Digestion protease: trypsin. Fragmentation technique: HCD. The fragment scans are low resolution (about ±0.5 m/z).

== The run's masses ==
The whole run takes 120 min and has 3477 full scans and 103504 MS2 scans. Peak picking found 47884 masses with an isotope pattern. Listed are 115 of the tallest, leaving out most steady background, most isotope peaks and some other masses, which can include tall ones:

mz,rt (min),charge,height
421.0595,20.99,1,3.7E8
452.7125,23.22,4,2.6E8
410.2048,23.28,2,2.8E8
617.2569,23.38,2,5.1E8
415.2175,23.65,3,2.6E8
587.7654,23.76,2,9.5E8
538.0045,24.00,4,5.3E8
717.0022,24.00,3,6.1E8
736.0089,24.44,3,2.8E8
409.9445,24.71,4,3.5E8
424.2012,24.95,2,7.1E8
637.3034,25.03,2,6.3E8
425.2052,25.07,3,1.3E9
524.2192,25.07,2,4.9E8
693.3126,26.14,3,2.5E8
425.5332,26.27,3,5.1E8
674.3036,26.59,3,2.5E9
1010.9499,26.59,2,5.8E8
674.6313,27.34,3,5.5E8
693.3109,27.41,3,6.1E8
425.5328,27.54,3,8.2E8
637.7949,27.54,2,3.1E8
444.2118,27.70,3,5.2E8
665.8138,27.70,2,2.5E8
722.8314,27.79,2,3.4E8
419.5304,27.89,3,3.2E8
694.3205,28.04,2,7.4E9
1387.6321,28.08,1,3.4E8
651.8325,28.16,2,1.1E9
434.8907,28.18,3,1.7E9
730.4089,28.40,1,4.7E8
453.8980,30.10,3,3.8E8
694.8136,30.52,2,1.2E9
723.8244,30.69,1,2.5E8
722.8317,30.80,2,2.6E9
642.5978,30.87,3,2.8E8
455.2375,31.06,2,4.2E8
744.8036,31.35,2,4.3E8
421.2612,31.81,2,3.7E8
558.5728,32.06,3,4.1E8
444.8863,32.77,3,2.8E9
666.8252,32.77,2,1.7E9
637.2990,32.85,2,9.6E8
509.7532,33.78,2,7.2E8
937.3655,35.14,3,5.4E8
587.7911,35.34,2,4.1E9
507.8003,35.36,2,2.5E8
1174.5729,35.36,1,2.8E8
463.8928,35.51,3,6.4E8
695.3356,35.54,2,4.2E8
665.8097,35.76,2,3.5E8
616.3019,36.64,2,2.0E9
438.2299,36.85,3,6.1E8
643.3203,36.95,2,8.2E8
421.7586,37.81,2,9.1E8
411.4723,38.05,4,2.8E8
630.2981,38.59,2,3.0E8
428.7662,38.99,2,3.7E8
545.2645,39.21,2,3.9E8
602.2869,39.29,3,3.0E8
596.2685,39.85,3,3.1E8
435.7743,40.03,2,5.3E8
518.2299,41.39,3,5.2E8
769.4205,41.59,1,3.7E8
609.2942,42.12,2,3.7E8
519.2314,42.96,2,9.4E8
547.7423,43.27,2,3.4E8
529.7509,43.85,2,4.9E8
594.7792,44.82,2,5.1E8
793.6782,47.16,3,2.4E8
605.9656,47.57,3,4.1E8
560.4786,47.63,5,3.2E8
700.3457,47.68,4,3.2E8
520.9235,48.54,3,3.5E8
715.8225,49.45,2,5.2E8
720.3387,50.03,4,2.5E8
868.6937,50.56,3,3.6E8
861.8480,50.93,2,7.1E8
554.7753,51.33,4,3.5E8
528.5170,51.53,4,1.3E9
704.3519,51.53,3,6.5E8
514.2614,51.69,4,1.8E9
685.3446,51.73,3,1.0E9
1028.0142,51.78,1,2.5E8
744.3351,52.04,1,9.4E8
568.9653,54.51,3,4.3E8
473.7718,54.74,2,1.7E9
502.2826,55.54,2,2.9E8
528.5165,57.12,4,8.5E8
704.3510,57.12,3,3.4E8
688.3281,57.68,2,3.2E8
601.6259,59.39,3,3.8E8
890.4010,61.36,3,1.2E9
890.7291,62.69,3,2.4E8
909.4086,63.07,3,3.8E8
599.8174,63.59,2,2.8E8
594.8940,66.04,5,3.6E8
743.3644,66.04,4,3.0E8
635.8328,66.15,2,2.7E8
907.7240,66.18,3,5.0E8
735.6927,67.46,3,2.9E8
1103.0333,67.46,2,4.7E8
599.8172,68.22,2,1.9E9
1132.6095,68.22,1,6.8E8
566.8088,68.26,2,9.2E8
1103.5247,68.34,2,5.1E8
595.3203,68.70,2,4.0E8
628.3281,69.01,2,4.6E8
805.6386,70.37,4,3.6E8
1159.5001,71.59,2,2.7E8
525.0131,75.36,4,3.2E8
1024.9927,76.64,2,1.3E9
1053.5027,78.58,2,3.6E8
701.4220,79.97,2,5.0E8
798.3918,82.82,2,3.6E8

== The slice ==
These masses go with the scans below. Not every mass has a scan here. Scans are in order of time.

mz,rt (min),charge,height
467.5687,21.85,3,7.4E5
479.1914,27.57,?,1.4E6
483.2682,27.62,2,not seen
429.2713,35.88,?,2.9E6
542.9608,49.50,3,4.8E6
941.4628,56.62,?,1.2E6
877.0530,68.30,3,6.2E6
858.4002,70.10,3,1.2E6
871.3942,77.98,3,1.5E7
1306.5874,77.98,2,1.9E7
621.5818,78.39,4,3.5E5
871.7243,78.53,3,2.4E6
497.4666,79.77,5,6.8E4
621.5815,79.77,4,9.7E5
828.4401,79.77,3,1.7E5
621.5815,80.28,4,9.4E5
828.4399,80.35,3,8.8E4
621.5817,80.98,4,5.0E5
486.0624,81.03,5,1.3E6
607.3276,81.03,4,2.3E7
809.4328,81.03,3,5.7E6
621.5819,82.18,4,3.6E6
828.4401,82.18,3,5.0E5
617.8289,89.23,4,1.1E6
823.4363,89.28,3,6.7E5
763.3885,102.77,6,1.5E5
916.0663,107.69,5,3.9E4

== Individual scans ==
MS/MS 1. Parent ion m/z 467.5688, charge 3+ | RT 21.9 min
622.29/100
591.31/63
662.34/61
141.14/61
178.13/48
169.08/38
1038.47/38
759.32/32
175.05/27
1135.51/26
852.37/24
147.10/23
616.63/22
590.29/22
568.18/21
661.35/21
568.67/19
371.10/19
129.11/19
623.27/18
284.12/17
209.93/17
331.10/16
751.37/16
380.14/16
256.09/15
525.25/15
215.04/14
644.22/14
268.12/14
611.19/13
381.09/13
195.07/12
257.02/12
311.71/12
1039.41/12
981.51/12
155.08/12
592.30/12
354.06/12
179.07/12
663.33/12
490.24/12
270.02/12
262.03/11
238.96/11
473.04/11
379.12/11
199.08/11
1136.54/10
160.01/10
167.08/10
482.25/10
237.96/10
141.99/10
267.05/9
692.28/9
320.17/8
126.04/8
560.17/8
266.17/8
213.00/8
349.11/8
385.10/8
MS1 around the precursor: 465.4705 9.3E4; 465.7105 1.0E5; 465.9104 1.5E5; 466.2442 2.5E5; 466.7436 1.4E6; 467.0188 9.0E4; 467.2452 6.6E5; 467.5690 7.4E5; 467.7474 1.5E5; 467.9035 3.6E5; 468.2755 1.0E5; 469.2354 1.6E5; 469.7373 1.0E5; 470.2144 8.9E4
Interpreted peaks:
y6 622.29
a2 141.14
b2 169.08
y10 1038.47
y1 175.05
y11 1135.51
y8 852.37
y12++ 616.63
y11++ 568.18
y6 13C 623.27
y3 331.10
y7 751.37
y5 525.25
y6++ 311.71
y10 13C 1039.41
y9 981.51
y11 13C 1136.54
b3 266.17
Potential peptides:
- APPPGETEPGHGVR (0.99)

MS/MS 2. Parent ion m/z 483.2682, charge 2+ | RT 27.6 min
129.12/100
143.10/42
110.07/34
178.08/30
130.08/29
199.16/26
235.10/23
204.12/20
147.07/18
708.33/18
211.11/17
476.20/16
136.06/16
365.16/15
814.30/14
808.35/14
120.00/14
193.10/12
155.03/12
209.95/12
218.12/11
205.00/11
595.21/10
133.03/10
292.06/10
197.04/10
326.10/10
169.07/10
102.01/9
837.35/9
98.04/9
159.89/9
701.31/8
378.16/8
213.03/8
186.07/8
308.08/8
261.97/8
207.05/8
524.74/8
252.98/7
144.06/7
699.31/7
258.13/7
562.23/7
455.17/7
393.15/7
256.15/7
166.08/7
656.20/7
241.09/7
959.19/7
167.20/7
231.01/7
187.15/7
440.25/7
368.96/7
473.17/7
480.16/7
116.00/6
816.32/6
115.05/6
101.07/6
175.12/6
Interpreted peaks:
y1-H2O 129.12
y1 147.07
y6 708.33
y4-H2O 476.20
y3 365.16
immonium F 120.00
y2 218.12
y5 595.21
y7 837.35
b2 258.13
b4-NH3 455.17
b2-NH3 241.09
a1 101.07
Potential peptides:
- KELTEFAK (0.99)

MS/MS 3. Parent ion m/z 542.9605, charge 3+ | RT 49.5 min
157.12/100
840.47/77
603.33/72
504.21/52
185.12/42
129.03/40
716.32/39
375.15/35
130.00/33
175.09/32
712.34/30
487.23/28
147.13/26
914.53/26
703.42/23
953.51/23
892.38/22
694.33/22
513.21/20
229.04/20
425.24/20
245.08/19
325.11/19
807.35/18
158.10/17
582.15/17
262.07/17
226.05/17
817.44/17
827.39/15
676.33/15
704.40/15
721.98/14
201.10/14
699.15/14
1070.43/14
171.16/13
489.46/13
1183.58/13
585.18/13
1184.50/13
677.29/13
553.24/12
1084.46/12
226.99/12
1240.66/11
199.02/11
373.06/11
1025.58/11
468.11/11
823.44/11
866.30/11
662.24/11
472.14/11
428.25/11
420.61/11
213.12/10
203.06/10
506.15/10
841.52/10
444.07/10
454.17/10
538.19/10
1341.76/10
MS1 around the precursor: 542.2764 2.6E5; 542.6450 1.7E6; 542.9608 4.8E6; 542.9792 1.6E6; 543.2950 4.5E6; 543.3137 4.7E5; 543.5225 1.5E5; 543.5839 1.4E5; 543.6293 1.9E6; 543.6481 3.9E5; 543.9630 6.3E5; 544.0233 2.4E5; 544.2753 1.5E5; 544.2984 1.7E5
Interpreted peaks:
a2 157.12
y7 840.47
b6 603.33
b2 185.12
y1-H2O 129.03
y4 487.23
y1 147.13
y6 703.42
y8 953.51
b10++ or y9++ 513.21
y13++ 721.98
y11 1240.66
b10 1025.58
y7-NH3 823.44
y7++ 420.61
y7 13C 841.52
y12 1341.76
Potential peptides:
- ALTTDTAIHTDNLLK (0.99)

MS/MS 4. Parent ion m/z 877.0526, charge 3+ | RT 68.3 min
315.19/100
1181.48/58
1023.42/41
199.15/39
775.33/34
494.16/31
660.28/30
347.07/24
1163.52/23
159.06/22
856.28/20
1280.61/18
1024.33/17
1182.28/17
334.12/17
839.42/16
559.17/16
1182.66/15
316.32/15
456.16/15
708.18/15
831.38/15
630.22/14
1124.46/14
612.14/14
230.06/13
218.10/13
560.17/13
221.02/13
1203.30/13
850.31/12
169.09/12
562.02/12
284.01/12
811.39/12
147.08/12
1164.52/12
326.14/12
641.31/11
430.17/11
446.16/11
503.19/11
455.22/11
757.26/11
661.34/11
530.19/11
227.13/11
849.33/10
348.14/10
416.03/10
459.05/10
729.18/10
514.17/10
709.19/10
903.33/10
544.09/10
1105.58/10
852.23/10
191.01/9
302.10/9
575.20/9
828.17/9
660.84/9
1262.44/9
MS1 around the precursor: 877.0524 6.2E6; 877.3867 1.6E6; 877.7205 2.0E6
Interpreted peaks:
y3 315.19
y11 1181.48
y9 1023.42
a2 199.15
y7 775.33
y6 660.28
y11-H2O 1163.52
immonium W 159.06
b7 856.28
y12 1280.61
y9 13C 1024.33
y5 559.17
b4 456.16
y10 1124.46
y2 218.10
y1 147.08
y11-H2O 13C 1164.52
y4 430.17
b6 757.26
b2 227.13
Potential peptides:
- LLNN[Deamidated]WDVC[Carbamidomethyl]ADM[Oxidation]VGTFTDTEDPAK (0.50)
- LLN[Deamidated]NWDVC[Carbamidomethyl]ADM[Oxidation]VGTFTDTEDPAK (0.40)
The peaks do not settle the modification site.

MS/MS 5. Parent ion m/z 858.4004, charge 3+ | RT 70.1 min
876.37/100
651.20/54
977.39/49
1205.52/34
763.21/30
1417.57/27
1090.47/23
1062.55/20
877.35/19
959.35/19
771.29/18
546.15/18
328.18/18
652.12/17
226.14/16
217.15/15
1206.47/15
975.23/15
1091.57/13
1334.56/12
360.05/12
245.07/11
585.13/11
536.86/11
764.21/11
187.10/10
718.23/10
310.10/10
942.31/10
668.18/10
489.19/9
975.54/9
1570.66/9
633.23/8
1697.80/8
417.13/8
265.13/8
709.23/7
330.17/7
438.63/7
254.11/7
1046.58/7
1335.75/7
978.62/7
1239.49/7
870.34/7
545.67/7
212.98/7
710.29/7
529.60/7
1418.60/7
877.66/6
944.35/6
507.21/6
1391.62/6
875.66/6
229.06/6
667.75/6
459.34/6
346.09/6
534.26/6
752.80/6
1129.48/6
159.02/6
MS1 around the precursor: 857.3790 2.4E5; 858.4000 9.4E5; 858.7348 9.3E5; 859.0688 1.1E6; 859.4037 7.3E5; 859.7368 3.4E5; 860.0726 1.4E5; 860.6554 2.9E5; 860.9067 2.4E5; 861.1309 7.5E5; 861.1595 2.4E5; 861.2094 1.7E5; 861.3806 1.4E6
Interpreted peaks:
y8 or b7 876.37
y6 651.20
b8 977.39
b10 1205.52
b6 763.21
b12-H2O 1417.57
b9 1090.47
a9 1062.55
b8-H2O 959.35
b9++ 546.15
y6 13C 652.12
a2 226.14
b10 13C 1206.47
b9 13C 1091.57
b11 1334.56
b9-H2O++ 536.86
b6 13C 764.21
b12++ 718.23
b8++ 489.19
y9 975.54
a13 1570.66
y6-H2O 633.23
y15 or b14 1697.80
b12-H2O++ 709.23
b2 254.11
b11 13C 1335.75
y11 1239.49
b11++ 667.75
Potential peptides:
- RPC[Carbamidomethyl]FSDLTLDETYVPKPFDGES (0.99)

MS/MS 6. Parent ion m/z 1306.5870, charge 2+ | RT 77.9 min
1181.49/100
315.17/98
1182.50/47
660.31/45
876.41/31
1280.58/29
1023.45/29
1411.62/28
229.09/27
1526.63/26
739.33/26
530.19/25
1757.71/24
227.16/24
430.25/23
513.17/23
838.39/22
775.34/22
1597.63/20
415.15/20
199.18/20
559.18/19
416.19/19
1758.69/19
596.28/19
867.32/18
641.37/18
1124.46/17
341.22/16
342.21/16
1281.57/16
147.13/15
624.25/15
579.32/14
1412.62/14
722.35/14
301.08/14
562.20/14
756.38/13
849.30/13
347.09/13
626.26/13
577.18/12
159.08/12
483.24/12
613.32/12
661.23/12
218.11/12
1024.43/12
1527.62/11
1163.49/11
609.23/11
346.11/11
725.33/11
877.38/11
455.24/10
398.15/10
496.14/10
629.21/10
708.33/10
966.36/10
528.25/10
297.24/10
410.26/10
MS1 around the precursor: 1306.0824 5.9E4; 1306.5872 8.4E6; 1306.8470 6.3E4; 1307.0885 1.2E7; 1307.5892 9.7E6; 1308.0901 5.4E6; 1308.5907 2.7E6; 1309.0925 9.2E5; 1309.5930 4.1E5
Interpreted peaks:
y11 1181.49
y3 315.17
y11 13C 1182.50
y6 660.31
y8 876.41
y12 1280.58
y9 1023.45
y13 1411.62
y14 1526.63
b6-NH3 739.33
y16 1757.71
b2 227.16
y4 430.25
b7-NH3 838.39
y7 775.34
y15 1597.63
a2 199.18
y5 559.18
y16 13C 1758.69
b5 641.37
y10 1124.46
b3 341.22
y12 13C 1281.57
y1 147.13
b5-NH3 624.25
y13 13C 1412.62
b6 756.38
immonium W 159.08
a5 613.32
y6 13C 661.23
y2 218.11
y9 13C 1024.43
y14 13C 1527.62
y11-H2O 1163.49
y8 13C 877.38
b4 455.24
y3-H2O 297.24
Potential peptides:
- LLNNWDVC[Carbamidomethyl]ADMVGTFTDTEDPAK (0.99)

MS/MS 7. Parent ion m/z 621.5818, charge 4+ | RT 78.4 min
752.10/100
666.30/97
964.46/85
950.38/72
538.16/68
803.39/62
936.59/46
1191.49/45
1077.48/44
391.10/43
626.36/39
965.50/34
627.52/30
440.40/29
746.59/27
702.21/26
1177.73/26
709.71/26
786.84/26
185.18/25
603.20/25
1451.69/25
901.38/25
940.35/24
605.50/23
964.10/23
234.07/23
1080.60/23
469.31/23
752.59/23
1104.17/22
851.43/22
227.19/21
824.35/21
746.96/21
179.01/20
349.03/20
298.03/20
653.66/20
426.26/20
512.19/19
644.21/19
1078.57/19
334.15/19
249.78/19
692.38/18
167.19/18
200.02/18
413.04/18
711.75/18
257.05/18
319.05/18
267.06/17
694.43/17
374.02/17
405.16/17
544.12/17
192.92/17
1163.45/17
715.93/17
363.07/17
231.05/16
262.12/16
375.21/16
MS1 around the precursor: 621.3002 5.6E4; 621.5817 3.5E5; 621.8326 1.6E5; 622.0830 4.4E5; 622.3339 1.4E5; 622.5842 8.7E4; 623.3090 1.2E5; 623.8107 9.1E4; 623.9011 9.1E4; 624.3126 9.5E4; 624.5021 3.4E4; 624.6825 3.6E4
Interpreted peaks:
y5 666.30
b16-H2O++ 964.46
y7 950.38
y4 538.16
y6 803.39
b6++ 391.10
b5-H2O 626.36
y9 1177.73
b9 1080.60
b5 644.21
y19++ 1163.45
Potential peptides:
- [Carbamidomethyl]-TKLEDHLEGIINIFHQYSIR (0.50)
- TKLE[Carbamidomethyl]DHLEGIINIFHQYSIR (0.05)
- TKLED[Carbamidomethyl]HLEGIINIFHQYSIR (0.05)
The peaks do not settle the modification site.

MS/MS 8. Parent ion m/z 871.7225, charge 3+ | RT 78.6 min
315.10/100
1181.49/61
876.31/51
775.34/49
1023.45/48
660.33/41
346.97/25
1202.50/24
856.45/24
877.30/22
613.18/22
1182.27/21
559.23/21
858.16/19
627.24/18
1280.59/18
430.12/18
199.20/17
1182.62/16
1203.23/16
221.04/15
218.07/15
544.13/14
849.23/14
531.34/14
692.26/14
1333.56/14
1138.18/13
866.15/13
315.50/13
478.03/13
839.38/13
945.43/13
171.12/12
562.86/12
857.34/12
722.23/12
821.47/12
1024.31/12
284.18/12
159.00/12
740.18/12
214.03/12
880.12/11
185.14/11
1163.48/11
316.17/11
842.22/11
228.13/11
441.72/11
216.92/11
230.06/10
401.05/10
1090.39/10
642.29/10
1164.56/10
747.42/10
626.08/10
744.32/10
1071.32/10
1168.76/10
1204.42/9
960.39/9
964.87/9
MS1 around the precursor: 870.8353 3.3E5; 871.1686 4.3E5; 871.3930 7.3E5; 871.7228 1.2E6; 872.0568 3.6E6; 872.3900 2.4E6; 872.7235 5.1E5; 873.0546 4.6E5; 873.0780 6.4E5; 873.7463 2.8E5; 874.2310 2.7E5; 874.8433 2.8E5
Interpreted peaks:
y3 315.10
y11 1181.49
y8 876.31
y7 775.34
y9 1023.45
y6 660.33
b10 1202.50
b7 856.45
y8 13C 877.30
y5 559.23
y12 1280.59
y4 430.12
a2 199.20
y2 218.07
b11 1333.56
b7-NH3 839.38
y10++ 562.86
b7 13C 857.34
y9 13C 1024.31
immonium W 159.00
y11-H2O 1163.48
b5 642.29
y11-H2O 13C 1164.56
Potential peptides:
- LLNN[Deamidated]WDVC[Carbamidomethyl]ADMVGTFTDTEDPAK (0.50)
- LLN[Deamidated]NWDVC[Carbamidomethyl]ADMVGTFTDTEDPAK (0.35)
The peaks do not settle the modification site.

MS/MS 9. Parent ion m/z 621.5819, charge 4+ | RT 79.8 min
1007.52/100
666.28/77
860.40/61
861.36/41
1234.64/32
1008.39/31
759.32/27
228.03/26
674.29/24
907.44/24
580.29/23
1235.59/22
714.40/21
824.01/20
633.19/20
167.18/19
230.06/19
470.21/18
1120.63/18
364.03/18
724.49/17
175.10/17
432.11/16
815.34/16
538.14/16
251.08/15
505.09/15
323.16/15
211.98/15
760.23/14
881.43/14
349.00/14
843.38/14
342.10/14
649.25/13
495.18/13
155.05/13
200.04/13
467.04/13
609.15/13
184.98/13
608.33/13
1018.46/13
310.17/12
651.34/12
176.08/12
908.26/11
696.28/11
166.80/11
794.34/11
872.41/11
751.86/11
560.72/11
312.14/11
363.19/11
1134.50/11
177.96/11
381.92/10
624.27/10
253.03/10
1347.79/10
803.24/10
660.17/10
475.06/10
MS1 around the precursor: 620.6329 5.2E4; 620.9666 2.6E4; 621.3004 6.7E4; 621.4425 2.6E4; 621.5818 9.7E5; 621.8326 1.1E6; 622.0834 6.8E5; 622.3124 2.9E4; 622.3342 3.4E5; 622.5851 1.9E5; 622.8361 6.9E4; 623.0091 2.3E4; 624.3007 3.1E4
Interpreted peaks:
y7 1007.52
y5 666.28
y6 860.40
y6 13C 861.36
y9 1234.64
y7 13C 1008.39
y12++ 759.32
y10++ 674.29
y9 13C 1235.59
y13++ 824.01
y15+++ 633.19
b2 230.06
y8 1120.63
b6 724.49
y1 175.10
y4 538.14
y6-NH3 843.38
y10 1347.79
Potential peptides:
- TKLEDHLEGIINIFH[Carbamidomethyl]QYSIR (0.75)

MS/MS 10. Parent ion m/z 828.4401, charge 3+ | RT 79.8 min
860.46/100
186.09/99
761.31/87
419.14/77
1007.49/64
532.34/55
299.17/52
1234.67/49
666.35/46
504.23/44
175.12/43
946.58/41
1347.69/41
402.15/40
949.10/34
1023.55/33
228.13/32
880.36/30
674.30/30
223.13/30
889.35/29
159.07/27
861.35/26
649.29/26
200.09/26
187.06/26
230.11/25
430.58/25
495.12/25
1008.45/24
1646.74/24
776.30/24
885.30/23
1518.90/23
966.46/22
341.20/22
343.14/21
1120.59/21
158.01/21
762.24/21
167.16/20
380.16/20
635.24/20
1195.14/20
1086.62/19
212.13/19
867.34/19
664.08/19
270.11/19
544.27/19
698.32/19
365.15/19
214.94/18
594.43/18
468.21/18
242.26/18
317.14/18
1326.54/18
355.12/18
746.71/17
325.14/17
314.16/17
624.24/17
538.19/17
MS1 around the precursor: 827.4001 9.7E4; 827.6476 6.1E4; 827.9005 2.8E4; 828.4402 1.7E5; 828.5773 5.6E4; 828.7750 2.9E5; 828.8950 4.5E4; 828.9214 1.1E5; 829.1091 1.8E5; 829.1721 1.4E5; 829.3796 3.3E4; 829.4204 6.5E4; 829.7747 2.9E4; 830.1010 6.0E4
Interpreted peaks:
y6 860.46
b7++ 419.14
y7 1007.49
y9 1234.67
y5 666.35
y7++ 504.23
y1 175.12
y10 1347.69
y15++ 949.10
b9 1023.55
y14++ 880.36
y10++ 674.30
y6 13C 861.35
y5-NH3 649.29
b2 230.11
y7 13C 1008.45
y13 1646.74
b8 966.46
b3 343.14
y8 1120.59
y1-NH3 158.01
b2-H2O 212.13
y2-H2O or y4++ 270.11
y4 538.19
Potential peptides:
- TKLEDHLEGIINIFH[Carbamidomethyl]QYSIR (0.90)

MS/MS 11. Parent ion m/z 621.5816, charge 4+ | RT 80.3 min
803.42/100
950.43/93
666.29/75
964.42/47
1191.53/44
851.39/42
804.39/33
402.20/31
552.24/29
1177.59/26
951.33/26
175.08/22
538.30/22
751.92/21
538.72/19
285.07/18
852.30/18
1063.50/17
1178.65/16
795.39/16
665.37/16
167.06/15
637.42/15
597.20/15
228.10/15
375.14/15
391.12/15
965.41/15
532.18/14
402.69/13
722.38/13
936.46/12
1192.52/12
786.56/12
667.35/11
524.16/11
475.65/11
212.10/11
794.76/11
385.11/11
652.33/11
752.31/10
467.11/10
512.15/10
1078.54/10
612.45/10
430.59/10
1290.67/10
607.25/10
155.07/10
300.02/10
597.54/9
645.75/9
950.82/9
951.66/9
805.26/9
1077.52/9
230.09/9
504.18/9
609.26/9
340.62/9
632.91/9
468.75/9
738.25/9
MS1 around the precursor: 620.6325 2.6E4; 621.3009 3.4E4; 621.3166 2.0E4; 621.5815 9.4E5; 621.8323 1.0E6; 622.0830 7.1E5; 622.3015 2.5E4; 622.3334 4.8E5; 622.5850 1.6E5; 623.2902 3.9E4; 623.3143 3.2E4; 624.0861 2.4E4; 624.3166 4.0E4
Interpreted peaks:
y6 803.42
y7 950.43
y5 666.29
b16-H2O++ 964.42
y19++ 1191.53
y6 13C 804.39
y6++ 402.20
y9 1177.59
y1 175.08
y4 538.30
y8 1063.50
y9 13C 1178.65
y13++ 795.39
b10++ 597.20
y3 375.14
b6++ 391.12
y5 13C 667.35
b2-H2O 212.10
y18+++ 752.31
b8++ or b13+++ 512.15
y10 1290.67
y10++ 645.75
b2 230.09
Potential peptides:
- TKLEDH[Carbamidomethyl]LEGIINIFHQYSIR (0.50)
- TKLE[Carbamidomethyl]DHLEGIINIFHQYSIR (0.15)
- TKLED[Carbamidomethyl]HLEGIINIFHQYSIR (0.10)
The peaks do not settle the modification site.

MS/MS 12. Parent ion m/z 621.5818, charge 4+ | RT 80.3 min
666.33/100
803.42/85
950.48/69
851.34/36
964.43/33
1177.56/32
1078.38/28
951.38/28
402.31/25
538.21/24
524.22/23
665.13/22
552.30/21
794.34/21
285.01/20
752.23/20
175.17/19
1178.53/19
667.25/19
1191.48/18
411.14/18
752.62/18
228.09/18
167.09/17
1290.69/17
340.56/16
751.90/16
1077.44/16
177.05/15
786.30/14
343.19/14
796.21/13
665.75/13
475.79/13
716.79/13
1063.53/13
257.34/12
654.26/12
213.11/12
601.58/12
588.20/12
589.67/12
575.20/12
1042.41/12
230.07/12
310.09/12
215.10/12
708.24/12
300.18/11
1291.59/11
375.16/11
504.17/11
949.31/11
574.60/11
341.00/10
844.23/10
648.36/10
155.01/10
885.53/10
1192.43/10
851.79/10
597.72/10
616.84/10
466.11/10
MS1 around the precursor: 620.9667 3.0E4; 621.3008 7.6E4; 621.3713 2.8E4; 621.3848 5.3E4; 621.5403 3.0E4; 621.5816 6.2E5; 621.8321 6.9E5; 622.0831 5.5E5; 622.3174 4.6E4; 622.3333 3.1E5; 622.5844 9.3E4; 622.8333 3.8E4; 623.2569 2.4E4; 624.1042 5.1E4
Interpreted peaks:
y5 666.33
y6 803.42
y7 950.48
b16-H2O++ 964.43
y9 1177.56
y7 13C 951.38
y6++ 402.31
y4 538.21
y1 175.17
y9 13C 1178.53
y5 13C 667.25
y19++ 1191.48
y10 1290.69
b3 343.19
y7++ 475.79
y8 1063.53
b2-NH3 213.11
b2 230.07
y10 13C 1291.59
y3 375.16
y15++ 949.31
y5-H2O 648.36
Potential peptides:
- TKLEDH[Carbamidomethyl]LEGIINIFHQYSIR (0.50)
- TKLE[Carbamidomethyl]DHLEGIINIFHQYSIR (0.10)
- TKLED[Carbamidomethyl]HLEGIINIFHQYSIR (0.10)
The peaks do not settle the modification site.

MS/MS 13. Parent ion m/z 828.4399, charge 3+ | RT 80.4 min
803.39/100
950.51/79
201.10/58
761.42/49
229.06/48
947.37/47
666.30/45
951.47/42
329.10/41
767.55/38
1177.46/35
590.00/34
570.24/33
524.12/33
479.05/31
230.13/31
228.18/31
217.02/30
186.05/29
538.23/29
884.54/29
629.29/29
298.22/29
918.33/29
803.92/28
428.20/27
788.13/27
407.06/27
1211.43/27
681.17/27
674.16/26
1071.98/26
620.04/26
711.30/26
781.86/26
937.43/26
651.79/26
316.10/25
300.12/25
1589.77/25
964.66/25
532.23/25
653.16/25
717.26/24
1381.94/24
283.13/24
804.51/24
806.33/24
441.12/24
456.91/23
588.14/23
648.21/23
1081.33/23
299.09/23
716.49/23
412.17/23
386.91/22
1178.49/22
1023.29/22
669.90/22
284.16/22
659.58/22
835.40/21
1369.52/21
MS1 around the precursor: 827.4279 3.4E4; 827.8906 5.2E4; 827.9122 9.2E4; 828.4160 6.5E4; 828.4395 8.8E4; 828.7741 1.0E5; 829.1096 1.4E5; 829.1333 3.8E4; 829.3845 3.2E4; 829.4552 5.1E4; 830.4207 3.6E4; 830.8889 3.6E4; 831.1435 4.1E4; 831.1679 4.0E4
Interpreted peaks:
y6 803.39
y7 950.51
y5 666.30
y7 13C 951.47
b13++ 767.55
y9 1177.46
b5-NH3 570.24
y4 538.23
b12++ 711.30
y13 1589.77
b16-H2O++ 964.66
y5-H2O 648.21
y9 13C 1178.49
Potential peptides:
- TKLEDH[Carbamidomethyl]LEGIINIFHQYSIR (0.55)
- TKLE[Carbamidomethyl]DHLEGIINIFHQYSIR (0.05)
- TKLED[Carbamidomethyl]HLEGIINIFHQYSIR (0.05)
The peaks do not settle the modification site.

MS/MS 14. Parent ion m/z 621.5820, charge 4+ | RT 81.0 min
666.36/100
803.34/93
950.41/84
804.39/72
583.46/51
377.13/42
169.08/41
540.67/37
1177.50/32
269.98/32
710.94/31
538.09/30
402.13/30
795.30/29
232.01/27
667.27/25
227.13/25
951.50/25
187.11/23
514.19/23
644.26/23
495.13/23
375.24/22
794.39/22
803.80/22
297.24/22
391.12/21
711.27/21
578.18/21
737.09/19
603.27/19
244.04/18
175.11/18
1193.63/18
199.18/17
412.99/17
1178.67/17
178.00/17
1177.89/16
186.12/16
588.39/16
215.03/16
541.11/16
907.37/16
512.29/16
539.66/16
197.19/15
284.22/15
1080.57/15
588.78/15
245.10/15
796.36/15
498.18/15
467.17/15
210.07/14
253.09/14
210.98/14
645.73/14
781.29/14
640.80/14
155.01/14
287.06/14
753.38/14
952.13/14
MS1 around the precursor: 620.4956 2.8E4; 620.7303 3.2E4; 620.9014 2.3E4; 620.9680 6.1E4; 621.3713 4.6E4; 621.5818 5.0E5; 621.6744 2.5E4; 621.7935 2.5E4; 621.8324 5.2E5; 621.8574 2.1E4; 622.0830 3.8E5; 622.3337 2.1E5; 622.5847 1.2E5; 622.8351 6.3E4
Interpreted peaks:
y5 666.36
y6 803.34
y7 950.41
b9++ 540.67
y9 1177.50
b12++ 710.94
y4 538.09
y6++ 402.13
y13++ 795.30
y5 13C 667.27
y7 13C 951.50
b5 644.26
y3 375.24
b6++ 391.12
y1 175.11
b10 1193.63
b10-H2O++ 588.39
b9 1080.57
y10++ 645.73
b6 781.29
b2 287.06
Potential peptides:
- [Carbamidomethyl]-TKLEDHLEGIINIFHQYSIR (0.40)
- TK[Carbamidomethyl]LEDHLEGIINIFHQYSIR (0.25)
The peaks do not settle the modification site.

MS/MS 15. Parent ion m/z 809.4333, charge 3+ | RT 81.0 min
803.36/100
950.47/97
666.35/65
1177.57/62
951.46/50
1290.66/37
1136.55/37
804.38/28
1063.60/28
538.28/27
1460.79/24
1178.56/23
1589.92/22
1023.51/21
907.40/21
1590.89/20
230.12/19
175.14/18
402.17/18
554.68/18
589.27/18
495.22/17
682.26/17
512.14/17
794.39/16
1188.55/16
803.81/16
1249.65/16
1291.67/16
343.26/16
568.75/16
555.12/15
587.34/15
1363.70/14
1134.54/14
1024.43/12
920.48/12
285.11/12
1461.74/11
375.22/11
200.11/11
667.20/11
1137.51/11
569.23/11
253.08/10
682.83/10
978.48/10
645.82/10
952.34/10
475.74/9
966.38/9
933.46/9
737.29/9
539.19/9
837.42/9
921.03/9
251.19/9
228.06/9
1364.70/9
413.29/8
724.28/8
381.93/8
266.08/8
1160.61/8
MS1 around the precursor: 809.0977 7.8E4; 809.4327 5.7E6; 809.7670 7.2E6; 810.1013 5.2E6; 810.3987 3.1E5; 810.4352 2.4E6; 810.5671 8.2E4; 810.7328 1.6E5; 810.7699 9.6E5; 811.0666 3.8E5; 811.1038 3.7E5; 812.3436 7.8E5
Against scan 10, this peptide measures about 57.02 Da lighter. Recurring here: that scan's b2, b3, b8, b9, y1, y4 and y5. Shifted by that mass, divided by the ion's charge: scan 10's y6 to 803.36, y7 to 950.47, y7++ to 475.74, y8 to 1063.60, y9 to 1177.57.
Interpreted peaks:
y6 803.36
y7 950.47
y5 666.35
y9 1177.57
y7 13C 951.46
y10 1290.66
b10 1136.55
y8 1063.60
y4 538.28
y12 1460.79
y9 13C 1178.56
y13 1589.92
b9 1023.51
y13 13C 1590.89
b2 230.12
y1 175.14
y6++ 402.17
y9++ 589.27
b12++ 682.26
b11 1249.65
y10 13C 1291.67
b3 343.26
b10++ 568.75
b5 587.34
b12 1363.70
b9 13C 1024.43
y15++ 920.48
y12 13C 1461.74
y3 375.22
y5 13C 667.20
b10 13C 1137.51
y16++ 978.48
y10++ 645.82
y7++ 475.74
b8 966.38
y7-NH3 933.46
y4 13C 539.19
b7 837.42
b12 13C 1364.70
b6 724.28
y9-NH3 1160.61
Potential peptides:
- TKLEDHLEGIINIFHQYSIR (0.99)

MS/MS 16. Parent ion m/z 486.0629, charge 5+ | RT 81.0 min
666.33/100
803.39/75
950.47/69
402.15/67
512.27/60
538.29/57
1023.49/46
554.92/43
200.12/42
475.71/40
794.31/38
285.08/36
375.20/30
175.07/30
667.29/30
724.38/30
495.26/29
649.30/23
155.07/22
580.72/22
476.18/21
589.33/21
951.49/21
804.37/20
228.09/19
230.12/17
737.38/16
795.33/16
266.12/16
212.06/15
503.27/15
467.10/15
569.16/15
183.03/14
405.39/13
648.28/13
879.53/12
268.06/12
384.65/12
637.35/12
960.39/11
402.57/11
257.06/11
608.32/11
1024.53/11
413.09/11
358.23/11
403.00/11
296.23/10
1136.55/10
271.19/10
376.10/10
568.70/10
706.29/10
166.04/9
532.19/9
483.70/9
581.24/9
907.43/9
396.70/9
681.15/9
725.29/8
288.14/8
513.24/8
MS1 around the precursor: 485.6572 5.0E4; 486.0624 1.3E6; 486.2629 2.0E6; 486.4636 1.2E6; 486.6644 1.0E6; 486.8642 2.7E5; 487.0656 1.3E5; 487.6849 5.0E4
Same neutral mass as scan 15, at another charge and at about the same time. Shared peaks include scan 15's y3, y4, y5, y6, y6++, y7, y7++ and y9++.
Interpreted peaks:
y5 666.33
y6 803.39
y7 950.47
y6++ 402.15
b9++ 512.27
y4 538.29
b9 1023.49
y7++ 475.71
y3 375.20
y1 175.07
y5 13C 667.29
b6 724.38
y5-NH3 649.30
y9++ 589.33
y7 13C 951.49
y6 13C 804.37
b2 230.12
y5-H2O 648.28
b9 13C 1024.53
y3-NH3 358.23
b10 1136.55
y2-NH3 271.19
y3 13C 376.10
b10++ or y14+++ 568.70
b6-H2O 706.29
b8++ 483.70
b6 13C 725.29
y2 288.14
Potential peptides:
- TKLEDHLEGIINIFHQYSIR (0.99)

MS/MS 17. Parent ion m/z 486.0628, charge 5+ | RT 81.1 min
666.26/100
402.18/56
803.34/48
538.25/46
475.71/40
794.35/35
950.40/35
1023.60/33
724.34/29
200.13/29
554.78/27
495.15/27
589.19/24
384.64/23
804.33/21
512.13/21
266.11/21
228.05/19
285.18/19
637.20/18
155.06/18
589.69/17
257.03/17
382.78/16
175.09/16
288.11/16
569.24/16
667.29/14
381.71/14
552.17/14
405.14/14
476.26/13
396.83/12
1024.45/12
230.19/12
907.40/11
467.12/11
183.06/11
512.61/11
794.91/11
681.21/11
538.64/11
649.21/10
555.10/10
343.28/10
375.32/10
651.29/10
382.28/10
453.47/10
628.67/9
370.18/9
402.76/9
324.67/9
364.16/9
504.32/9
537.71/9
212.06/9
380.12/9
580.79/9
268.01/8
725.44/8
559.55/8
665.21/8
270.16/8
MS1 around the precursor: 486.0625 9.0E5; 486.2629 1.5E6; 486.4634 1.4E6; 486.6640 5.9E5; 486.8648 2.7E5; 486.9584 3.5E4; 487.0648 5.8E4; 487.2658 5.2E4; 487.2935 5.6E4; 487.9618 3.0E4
Same neutral mass as scan 15, in a different charge state and at about the same time. Recurring here: scan 15's y1, y3, y4, y5, y6, y6++, y7 and y7++.
Interpreted peaks:
y5 666.26
y6++ 402.18
y6 803.34
y4 538.25
y7++ 475.71
y7 950.40
b9 1023.60
b6 724.34
y6 13C 804.33
y1 175.09
y2 288.11
b5-H2O or b10++ 569.24
y5 13C 667.29
b9 13C 1024.45
b2 230.19
b3 343.28
y3 375.32
b2-H2O 212.06
b6 13C 725.44
y2-H2O 270.16
Potential peptides:
- TKLEDHLEGIINIFHQYSIR (0.99)

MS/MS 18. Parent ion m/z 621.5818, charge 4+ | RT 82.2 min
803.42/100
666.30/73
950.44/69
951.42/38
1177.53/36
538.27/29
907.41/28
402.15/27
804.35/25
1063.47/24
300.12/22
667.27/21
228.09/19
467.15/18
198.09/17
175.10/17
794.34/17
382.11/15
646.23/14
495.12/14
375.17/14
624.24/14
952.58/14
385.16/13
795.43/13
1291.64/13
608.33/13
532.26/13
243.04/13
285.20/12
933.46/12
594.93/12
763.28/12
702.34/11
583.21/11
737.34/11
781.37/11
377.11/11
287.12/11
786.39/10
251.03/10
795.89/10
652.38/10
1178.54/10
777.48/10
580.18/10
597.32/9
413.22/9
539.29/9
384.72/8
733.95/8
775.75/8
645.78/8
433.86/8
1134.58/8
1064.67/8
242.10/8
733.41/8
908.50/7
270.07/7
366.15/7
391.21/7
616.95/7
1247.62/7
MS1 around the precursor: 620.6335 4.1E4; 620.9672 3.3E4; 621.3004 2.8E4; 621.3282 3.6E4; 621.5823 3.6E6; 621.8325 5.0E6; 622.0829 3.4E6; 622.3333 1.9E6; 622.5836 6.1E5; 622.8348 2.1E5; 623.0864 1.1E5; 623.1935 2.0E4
The same neutral mass as scan 10, at another charge, but 2 min later. A modification may sit on another residue here, which would move the fragments between the two sites. Recurring here: that scan's y1, y4 and y5.
Interpreted peaks:
y6 803.42
y5 666.30
y7 950.44
y7 13C 951.42
y9 1177.53
y4 538.27
y6++ 402.15
y6 13C 804.35
y8 1063.47
y5 13C 667.27
y1 175.10
b3-H2O or b6-H2O++ 382.11
y3 375.17
b6-H2O 763.28
b6 781.37
b2 287.12
y6-NH3 or y13-H2O++ 786.39
y13++ 795.89
y16+++ 652.38
y9 13C 1178.54
b10++ 597.32
y4 13C 539.29
y19+++ 775.75
y10++ 645.78
y8 13C 1064.67
b6++ 391.21
precursor-H2O++++ 616.95
Potential peptides:
- [Carbamidomethyl]-TKLEDHLEGIINIFHQYSIR (0.55)
- TK[Carbamidomethyl]LEDHLEGIINIFHQYSIR (0.10)
The peaks do not settle the modification site.

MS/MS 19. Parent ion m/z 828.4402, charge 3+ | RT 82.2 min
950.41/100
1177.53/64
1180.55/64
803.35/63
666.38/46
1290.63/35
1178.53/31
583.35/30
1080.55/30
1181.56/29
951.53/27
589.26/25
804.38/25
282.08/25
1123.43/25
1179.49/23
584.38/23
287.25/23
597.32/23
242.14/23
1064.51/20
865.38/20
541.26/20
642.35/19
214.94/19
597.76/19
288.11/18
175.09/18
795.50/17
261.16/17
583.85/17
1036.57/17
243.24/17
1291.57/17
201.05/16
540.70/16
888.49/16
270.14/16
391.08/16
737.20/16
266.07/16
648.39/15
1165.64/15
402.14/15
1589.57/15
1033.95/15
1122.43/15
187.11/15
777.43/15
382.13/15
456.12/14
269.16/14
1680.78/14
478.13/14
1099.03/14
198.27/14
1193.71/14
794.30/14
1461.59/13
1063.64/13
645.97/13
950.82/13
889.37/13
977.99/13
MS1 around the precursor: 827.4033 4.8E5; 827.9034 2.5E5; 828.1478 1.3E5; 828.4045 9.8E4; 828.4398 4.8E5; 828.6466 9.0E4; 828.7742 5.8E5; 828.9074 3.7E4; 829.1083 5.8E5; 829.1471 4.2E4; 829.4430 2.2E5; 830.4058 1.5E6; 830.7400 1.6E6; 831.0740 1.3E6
Interpreted peaks:
y7 950.41
y9 1177.53
y6 803.35
y5 666.38
y10 1290.63
y9 13C 1178.53
b9 1080.55
y6 13C 804.38
b2 287.25
b10++ 597.32
b9++ 541.26
y2 288.11
y1 175.09
y13++ 795.50
y10 13C 1291.57
b3++ 201.05
b2-NH3 or y2-H2O 270.14
b6++ 391.08
y5-H2O 648.39
y6++ 402.14
b3-H2O or b6-H2O++ 382.13
b2-H2O 269.16
b14 1680.78
y18++ or b18++ 1099.03
b10 1193.71
y8 1063.64
y10++ 645.97
y16++ 977.99
Potential peptides:
- TK[Carbamidomethyl]LEDHLEGIINIFHQYSIR (0.50)
- [Carbamidomethyl]-TKLEDHLEGIINIFHQYSIR (0.15)
The peaks do not settle the modification site.

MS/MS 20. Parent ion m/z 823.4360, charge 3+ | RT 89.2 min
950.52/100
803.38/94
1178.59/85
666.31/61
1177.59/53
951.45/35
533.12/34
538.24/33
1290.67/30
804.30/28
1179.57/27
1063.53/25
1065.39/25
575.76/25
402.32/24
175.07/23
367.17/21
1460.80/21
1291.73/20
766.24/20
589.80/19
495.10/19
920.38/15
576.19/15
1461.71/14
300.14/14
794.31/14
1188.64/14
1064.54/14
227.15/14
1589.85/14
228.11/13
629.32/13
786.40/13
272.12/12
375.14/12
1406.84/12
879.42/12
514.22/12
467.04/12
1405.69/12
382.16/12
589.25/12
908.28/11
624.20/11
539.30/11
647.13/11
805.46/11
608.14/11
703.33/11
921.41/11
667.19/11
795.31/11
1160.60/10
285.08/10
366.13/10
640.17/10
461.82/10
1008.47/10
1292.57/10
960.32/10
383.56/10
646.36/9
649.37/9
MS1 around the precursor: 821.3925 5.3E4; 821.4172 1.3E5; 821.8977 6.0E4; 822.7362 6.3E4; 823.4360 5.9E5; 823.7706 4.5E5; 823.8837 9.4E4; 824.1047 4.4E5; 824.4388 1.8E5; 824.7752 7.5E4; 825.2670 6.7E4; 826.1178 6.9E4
Against scan 10, this peptide measures about 15.01 Da lighter. The peaks in common include that scan's y1, y4 and y5. Shifted by that mass: that scan's b9 to 1008.47 (b8 here).
Interpreted peaks:
y7 950.52
y6 803.38
b10 1178.59
y5 666.31
y9 1177.59
y7 13C 951.45
b9++ 533.12
y4 538.24
y10 1290.67
y6 13C 804.30
b10 13C 1179.57
y8 1063.53
b9 1065.39
y6++ 402.32
y1 175.07
b3-H2O 367.17
y12 1460.80
b6 766.24
b10++ 589.80
y15++ 920.38
y12 13C 1461.71
y8 13C 1064.54
y13 1589.85
b5 629.32
y6-NH3 or y13-H2O++ 786.40
b2 272.12
y3 375.14
b12 13C 1406.84
b7 879.42
b4 514.22
b12 1405.69
y4 13C 539.30
b12++ 703.33
y5 13C 667.19
b10-H2O or y9-NH3 1160.60
b8 1008.47
Potential peptides:
- [Acetyl]-TKLEDHLEGIINIFHQYSIR (0.90)
- TK[Acetyl]LEDHLEGIINIFHQYSIR (0.05)
The peaks do not settle the modification site.

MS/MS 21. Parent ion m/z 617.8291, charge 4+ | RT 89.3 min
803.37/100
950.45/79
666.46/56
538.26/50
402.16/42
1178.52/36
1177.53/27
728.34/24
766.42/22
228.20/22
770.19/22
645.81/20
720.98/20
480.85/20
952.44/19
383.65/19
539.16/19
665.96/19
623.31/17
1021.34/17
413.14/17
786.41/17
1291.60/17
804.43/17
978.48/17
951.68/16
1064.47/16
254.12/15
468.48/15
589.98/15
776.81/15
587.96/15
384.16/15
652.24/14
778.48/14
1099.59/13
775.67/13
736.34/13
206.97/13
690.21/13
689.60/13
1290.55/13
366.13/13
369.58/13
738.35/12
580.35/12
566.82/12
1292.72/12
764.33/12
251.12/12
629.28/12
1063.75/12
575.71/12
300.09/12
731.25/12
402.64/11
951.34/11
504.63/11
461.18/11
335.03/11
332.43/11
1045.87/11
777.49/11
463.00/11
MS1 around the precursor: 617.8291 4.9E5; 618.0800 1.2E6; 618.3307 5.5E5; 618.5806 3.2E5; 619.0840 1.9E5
Same neutral mass as scan 20, in a different charge state and at about the same time. Shared peaks include scan 20's b10++, y4, y5, y6, y6++, y7, y9 and y10.
Interpreted peaks:
y6 803.37
y7 950.45
y5 666.46
y4 538.26
y6++ 402.16
b10 1178.52
y9 1177.53
b6 766.42
y10++ 645.81
b6++ 383.65
y4 13C 539.16
y13-H2O++ or y6-NH3 786.41
b11 1291.60
y6 13C 804.43
y16++ 978.48
b2-H2O 254.12
b10++ 589.98
y10 1290.55
a6 738.35
b11 13C 1292.72
b5 629.28
y7 13C 951.34
b8++ 504.63
Potential peptides:
- [Acetyl]-TKLEDHLEGIINIFHQYSIR (0.99)

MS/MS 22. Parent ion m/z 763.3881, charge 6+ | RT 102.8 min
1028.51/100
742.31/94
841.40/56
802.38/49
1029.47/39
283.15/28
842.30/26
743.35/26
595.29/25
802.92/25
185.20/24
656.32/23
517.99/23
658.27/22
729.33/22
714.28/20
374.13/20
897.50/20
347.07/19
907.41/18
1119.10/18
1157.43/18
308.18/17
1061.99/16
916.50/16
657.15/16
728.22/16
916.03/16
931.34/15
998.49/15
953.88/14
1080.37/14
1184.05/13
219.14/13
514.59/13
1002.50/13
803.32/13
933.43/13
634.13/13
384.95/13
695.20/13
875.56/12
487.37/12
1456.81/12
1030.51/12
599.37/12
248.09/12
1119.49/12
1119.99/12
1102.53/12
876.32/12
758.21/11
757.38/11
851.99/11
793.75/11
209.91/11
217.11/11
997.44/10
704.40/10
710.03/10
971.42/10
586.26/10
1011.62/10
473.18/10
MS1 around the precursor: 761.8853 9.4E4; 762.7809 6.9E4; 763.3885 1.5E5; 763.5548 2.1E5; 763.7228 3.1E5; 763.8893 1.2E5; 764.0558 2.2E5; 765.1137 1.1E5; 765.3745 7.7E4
Interpreted peaks:
y8 1028.51
y13++ 802.38
y8 13C 1029.47
y5 658.27
y18++ 1119.10
y17++ 1061.99
y15++ 916.03
y7 931.34
b17++ 998.49
y19++ 1184.05
y12 1456.81
y14++ 851.99
Potential peptides:
- VRTDAFMPGQSFELRFLVLENEYQVFVNSKPIC[Carbamidomethyl]QFAHR picked at isotope +2 (0.60)
- VRTDAFMPGQSFELRFLVLEN[Deamidated]EYQVFVNSKPIC[Carbamidomethyl]QFAHR picked at isotope +1 (0.30)
The extra dalton could be deamidation or an isotope peak.

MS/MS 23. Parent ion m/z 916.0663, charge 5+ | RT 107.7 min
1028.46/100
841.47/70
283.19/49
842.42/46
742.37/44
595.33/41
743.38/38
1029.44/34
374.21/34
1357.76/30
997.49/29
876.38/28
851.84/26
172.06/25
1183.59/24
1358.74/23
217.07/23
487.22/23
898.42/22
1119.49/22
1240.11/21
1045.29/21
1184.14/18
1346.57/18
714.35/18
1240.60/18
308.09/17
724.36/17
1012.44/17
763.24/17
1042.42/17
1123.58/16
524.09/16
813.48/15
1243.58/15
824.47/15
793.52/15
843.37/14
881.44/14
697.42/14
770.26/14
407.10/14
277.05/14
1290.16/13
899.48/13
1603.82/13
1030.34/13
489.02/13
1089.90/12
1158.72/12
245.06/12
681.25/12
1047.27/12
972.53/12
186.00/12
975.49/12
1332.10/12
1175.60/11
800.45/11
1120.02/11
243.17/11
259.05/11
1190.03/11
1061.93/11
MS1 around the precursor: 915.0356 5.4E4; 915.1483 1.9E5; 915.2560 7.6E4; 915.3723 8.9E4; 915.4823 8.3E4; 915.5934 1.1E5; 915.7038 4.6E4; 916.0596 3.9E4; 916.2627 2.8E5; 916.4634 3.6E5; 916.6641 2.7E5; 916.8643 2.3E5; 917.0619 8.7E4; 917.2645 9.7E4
Interpreted peaks:
y8 1028.46
y8 13C 1029.44
y11 1357.76
y16++ 997.49
y19++ 1183.59
y11 13C 1358.74
y20++ 1240.11
y22++ 1346.57
y10 1243.58
y13 1603.82
b9 975.49
y6-H2O 800.45
Potential peptides:
- VRTDAFMPGQSFELRFLVLENEYQVFVNSKPIC[Carbamidomethyl]QFAHR picked at isotope +3 (0.80)
- VRTDAFMPGQSFELRFLVLEN[Deamidated]EYQVFVNSKPIC[Carbamidomethyl]QFAHR picked at isotope +2 (0.05)
The extra dalton could be deamidation or an isotope peak.

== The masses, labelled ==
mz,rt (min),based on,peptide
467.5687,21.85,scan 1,APPPGETEPGHGVR
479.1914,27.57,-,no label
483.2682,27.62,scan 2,KELTEFAK
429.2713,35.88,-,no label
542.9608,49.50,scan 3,ALTTDTAIHTDNLLK
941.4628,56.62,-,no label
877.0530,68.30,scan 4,LLNN[Deamidated]WDVC[Carbamidomethyl]ADM[Oxidation]VGTFTDTEDPAK (site uncertain)
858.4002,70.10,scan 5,RPC[Carbamidomethyl]FSDLTLDETYVPKPFDGES
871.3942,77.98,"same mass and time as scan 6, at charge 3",LLNNWDVC[Carbamidomethyl]ADMVGTFTDTEDPAK
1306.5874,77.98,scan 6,LLNNWDVC[Carbamidomethyl]ADMVGTFTDTEDPAK
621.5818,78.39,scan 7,[Carbamidomethyl]-TKLEDHLEGIINIFHQYSIR (uncertain)
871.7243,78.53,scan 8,LLNN[Deamidated]WDVC[Carbamidomethyl]ADMVGTFTDTEDPAK (site uncertain)
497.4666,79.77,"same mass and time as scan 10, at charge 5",TKLEDHLEGIINIFH[Carbamidomethyl]QYSIR
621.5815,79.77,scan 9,TKLEDHLEGIINIFH[Carbamidomethyl]QYSIR (uncertain)
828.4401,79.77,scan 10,TKLEDHLEGIINIFH[Carbamidomethyl]QYSIR
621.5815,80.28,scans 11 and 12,TKLEDH[Carbamidomethyl]LEGIINIFHQYSIR (only a guess)
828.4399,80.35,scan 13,TKLEDH[Carbamidomethyl]LEGIINIFHQYSIR (uncertain)
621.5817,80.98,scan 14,[Carbamidomethyl]-TKLEDHLEGIINIFHQYSIR (only a guess)
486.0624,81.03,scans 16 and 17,TKLEDHLEGIINIFHQYSIR
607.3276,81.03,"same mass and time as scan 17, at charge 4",TKLEDHLEGIINIFHQYSIR
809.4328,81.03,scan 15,TKLEDHLEGIINIFHQYSIR
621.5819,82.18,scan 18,[Carbamidomethyl]-TKLEDHLEGIINIFHQYSIR (uncertain)
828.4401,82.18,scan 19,TK[Carbamidomethyl]LEDHLEGIINIFHQYSIR (only a guess)
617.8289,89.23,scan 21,[Acetyl]-TKLEDHLEGIINIFHQYSIR
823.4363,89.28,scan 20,[Acetyl]-TKLEDHLEGIINIFHQYSIR (site uncertain)
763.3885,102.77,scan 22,VRTDAFMPGQSFELRFLVLENEYQVFVNSKPIC[Carbamidomethyl]QFAHR picked at isotope +2 (uncertain)
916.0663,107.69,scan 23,VRTDAFMPGQSFELRFLVLENEYQVFVNSKPIC[Carbamidomethyl]QFAHR picked at isotope +3 (uncertain)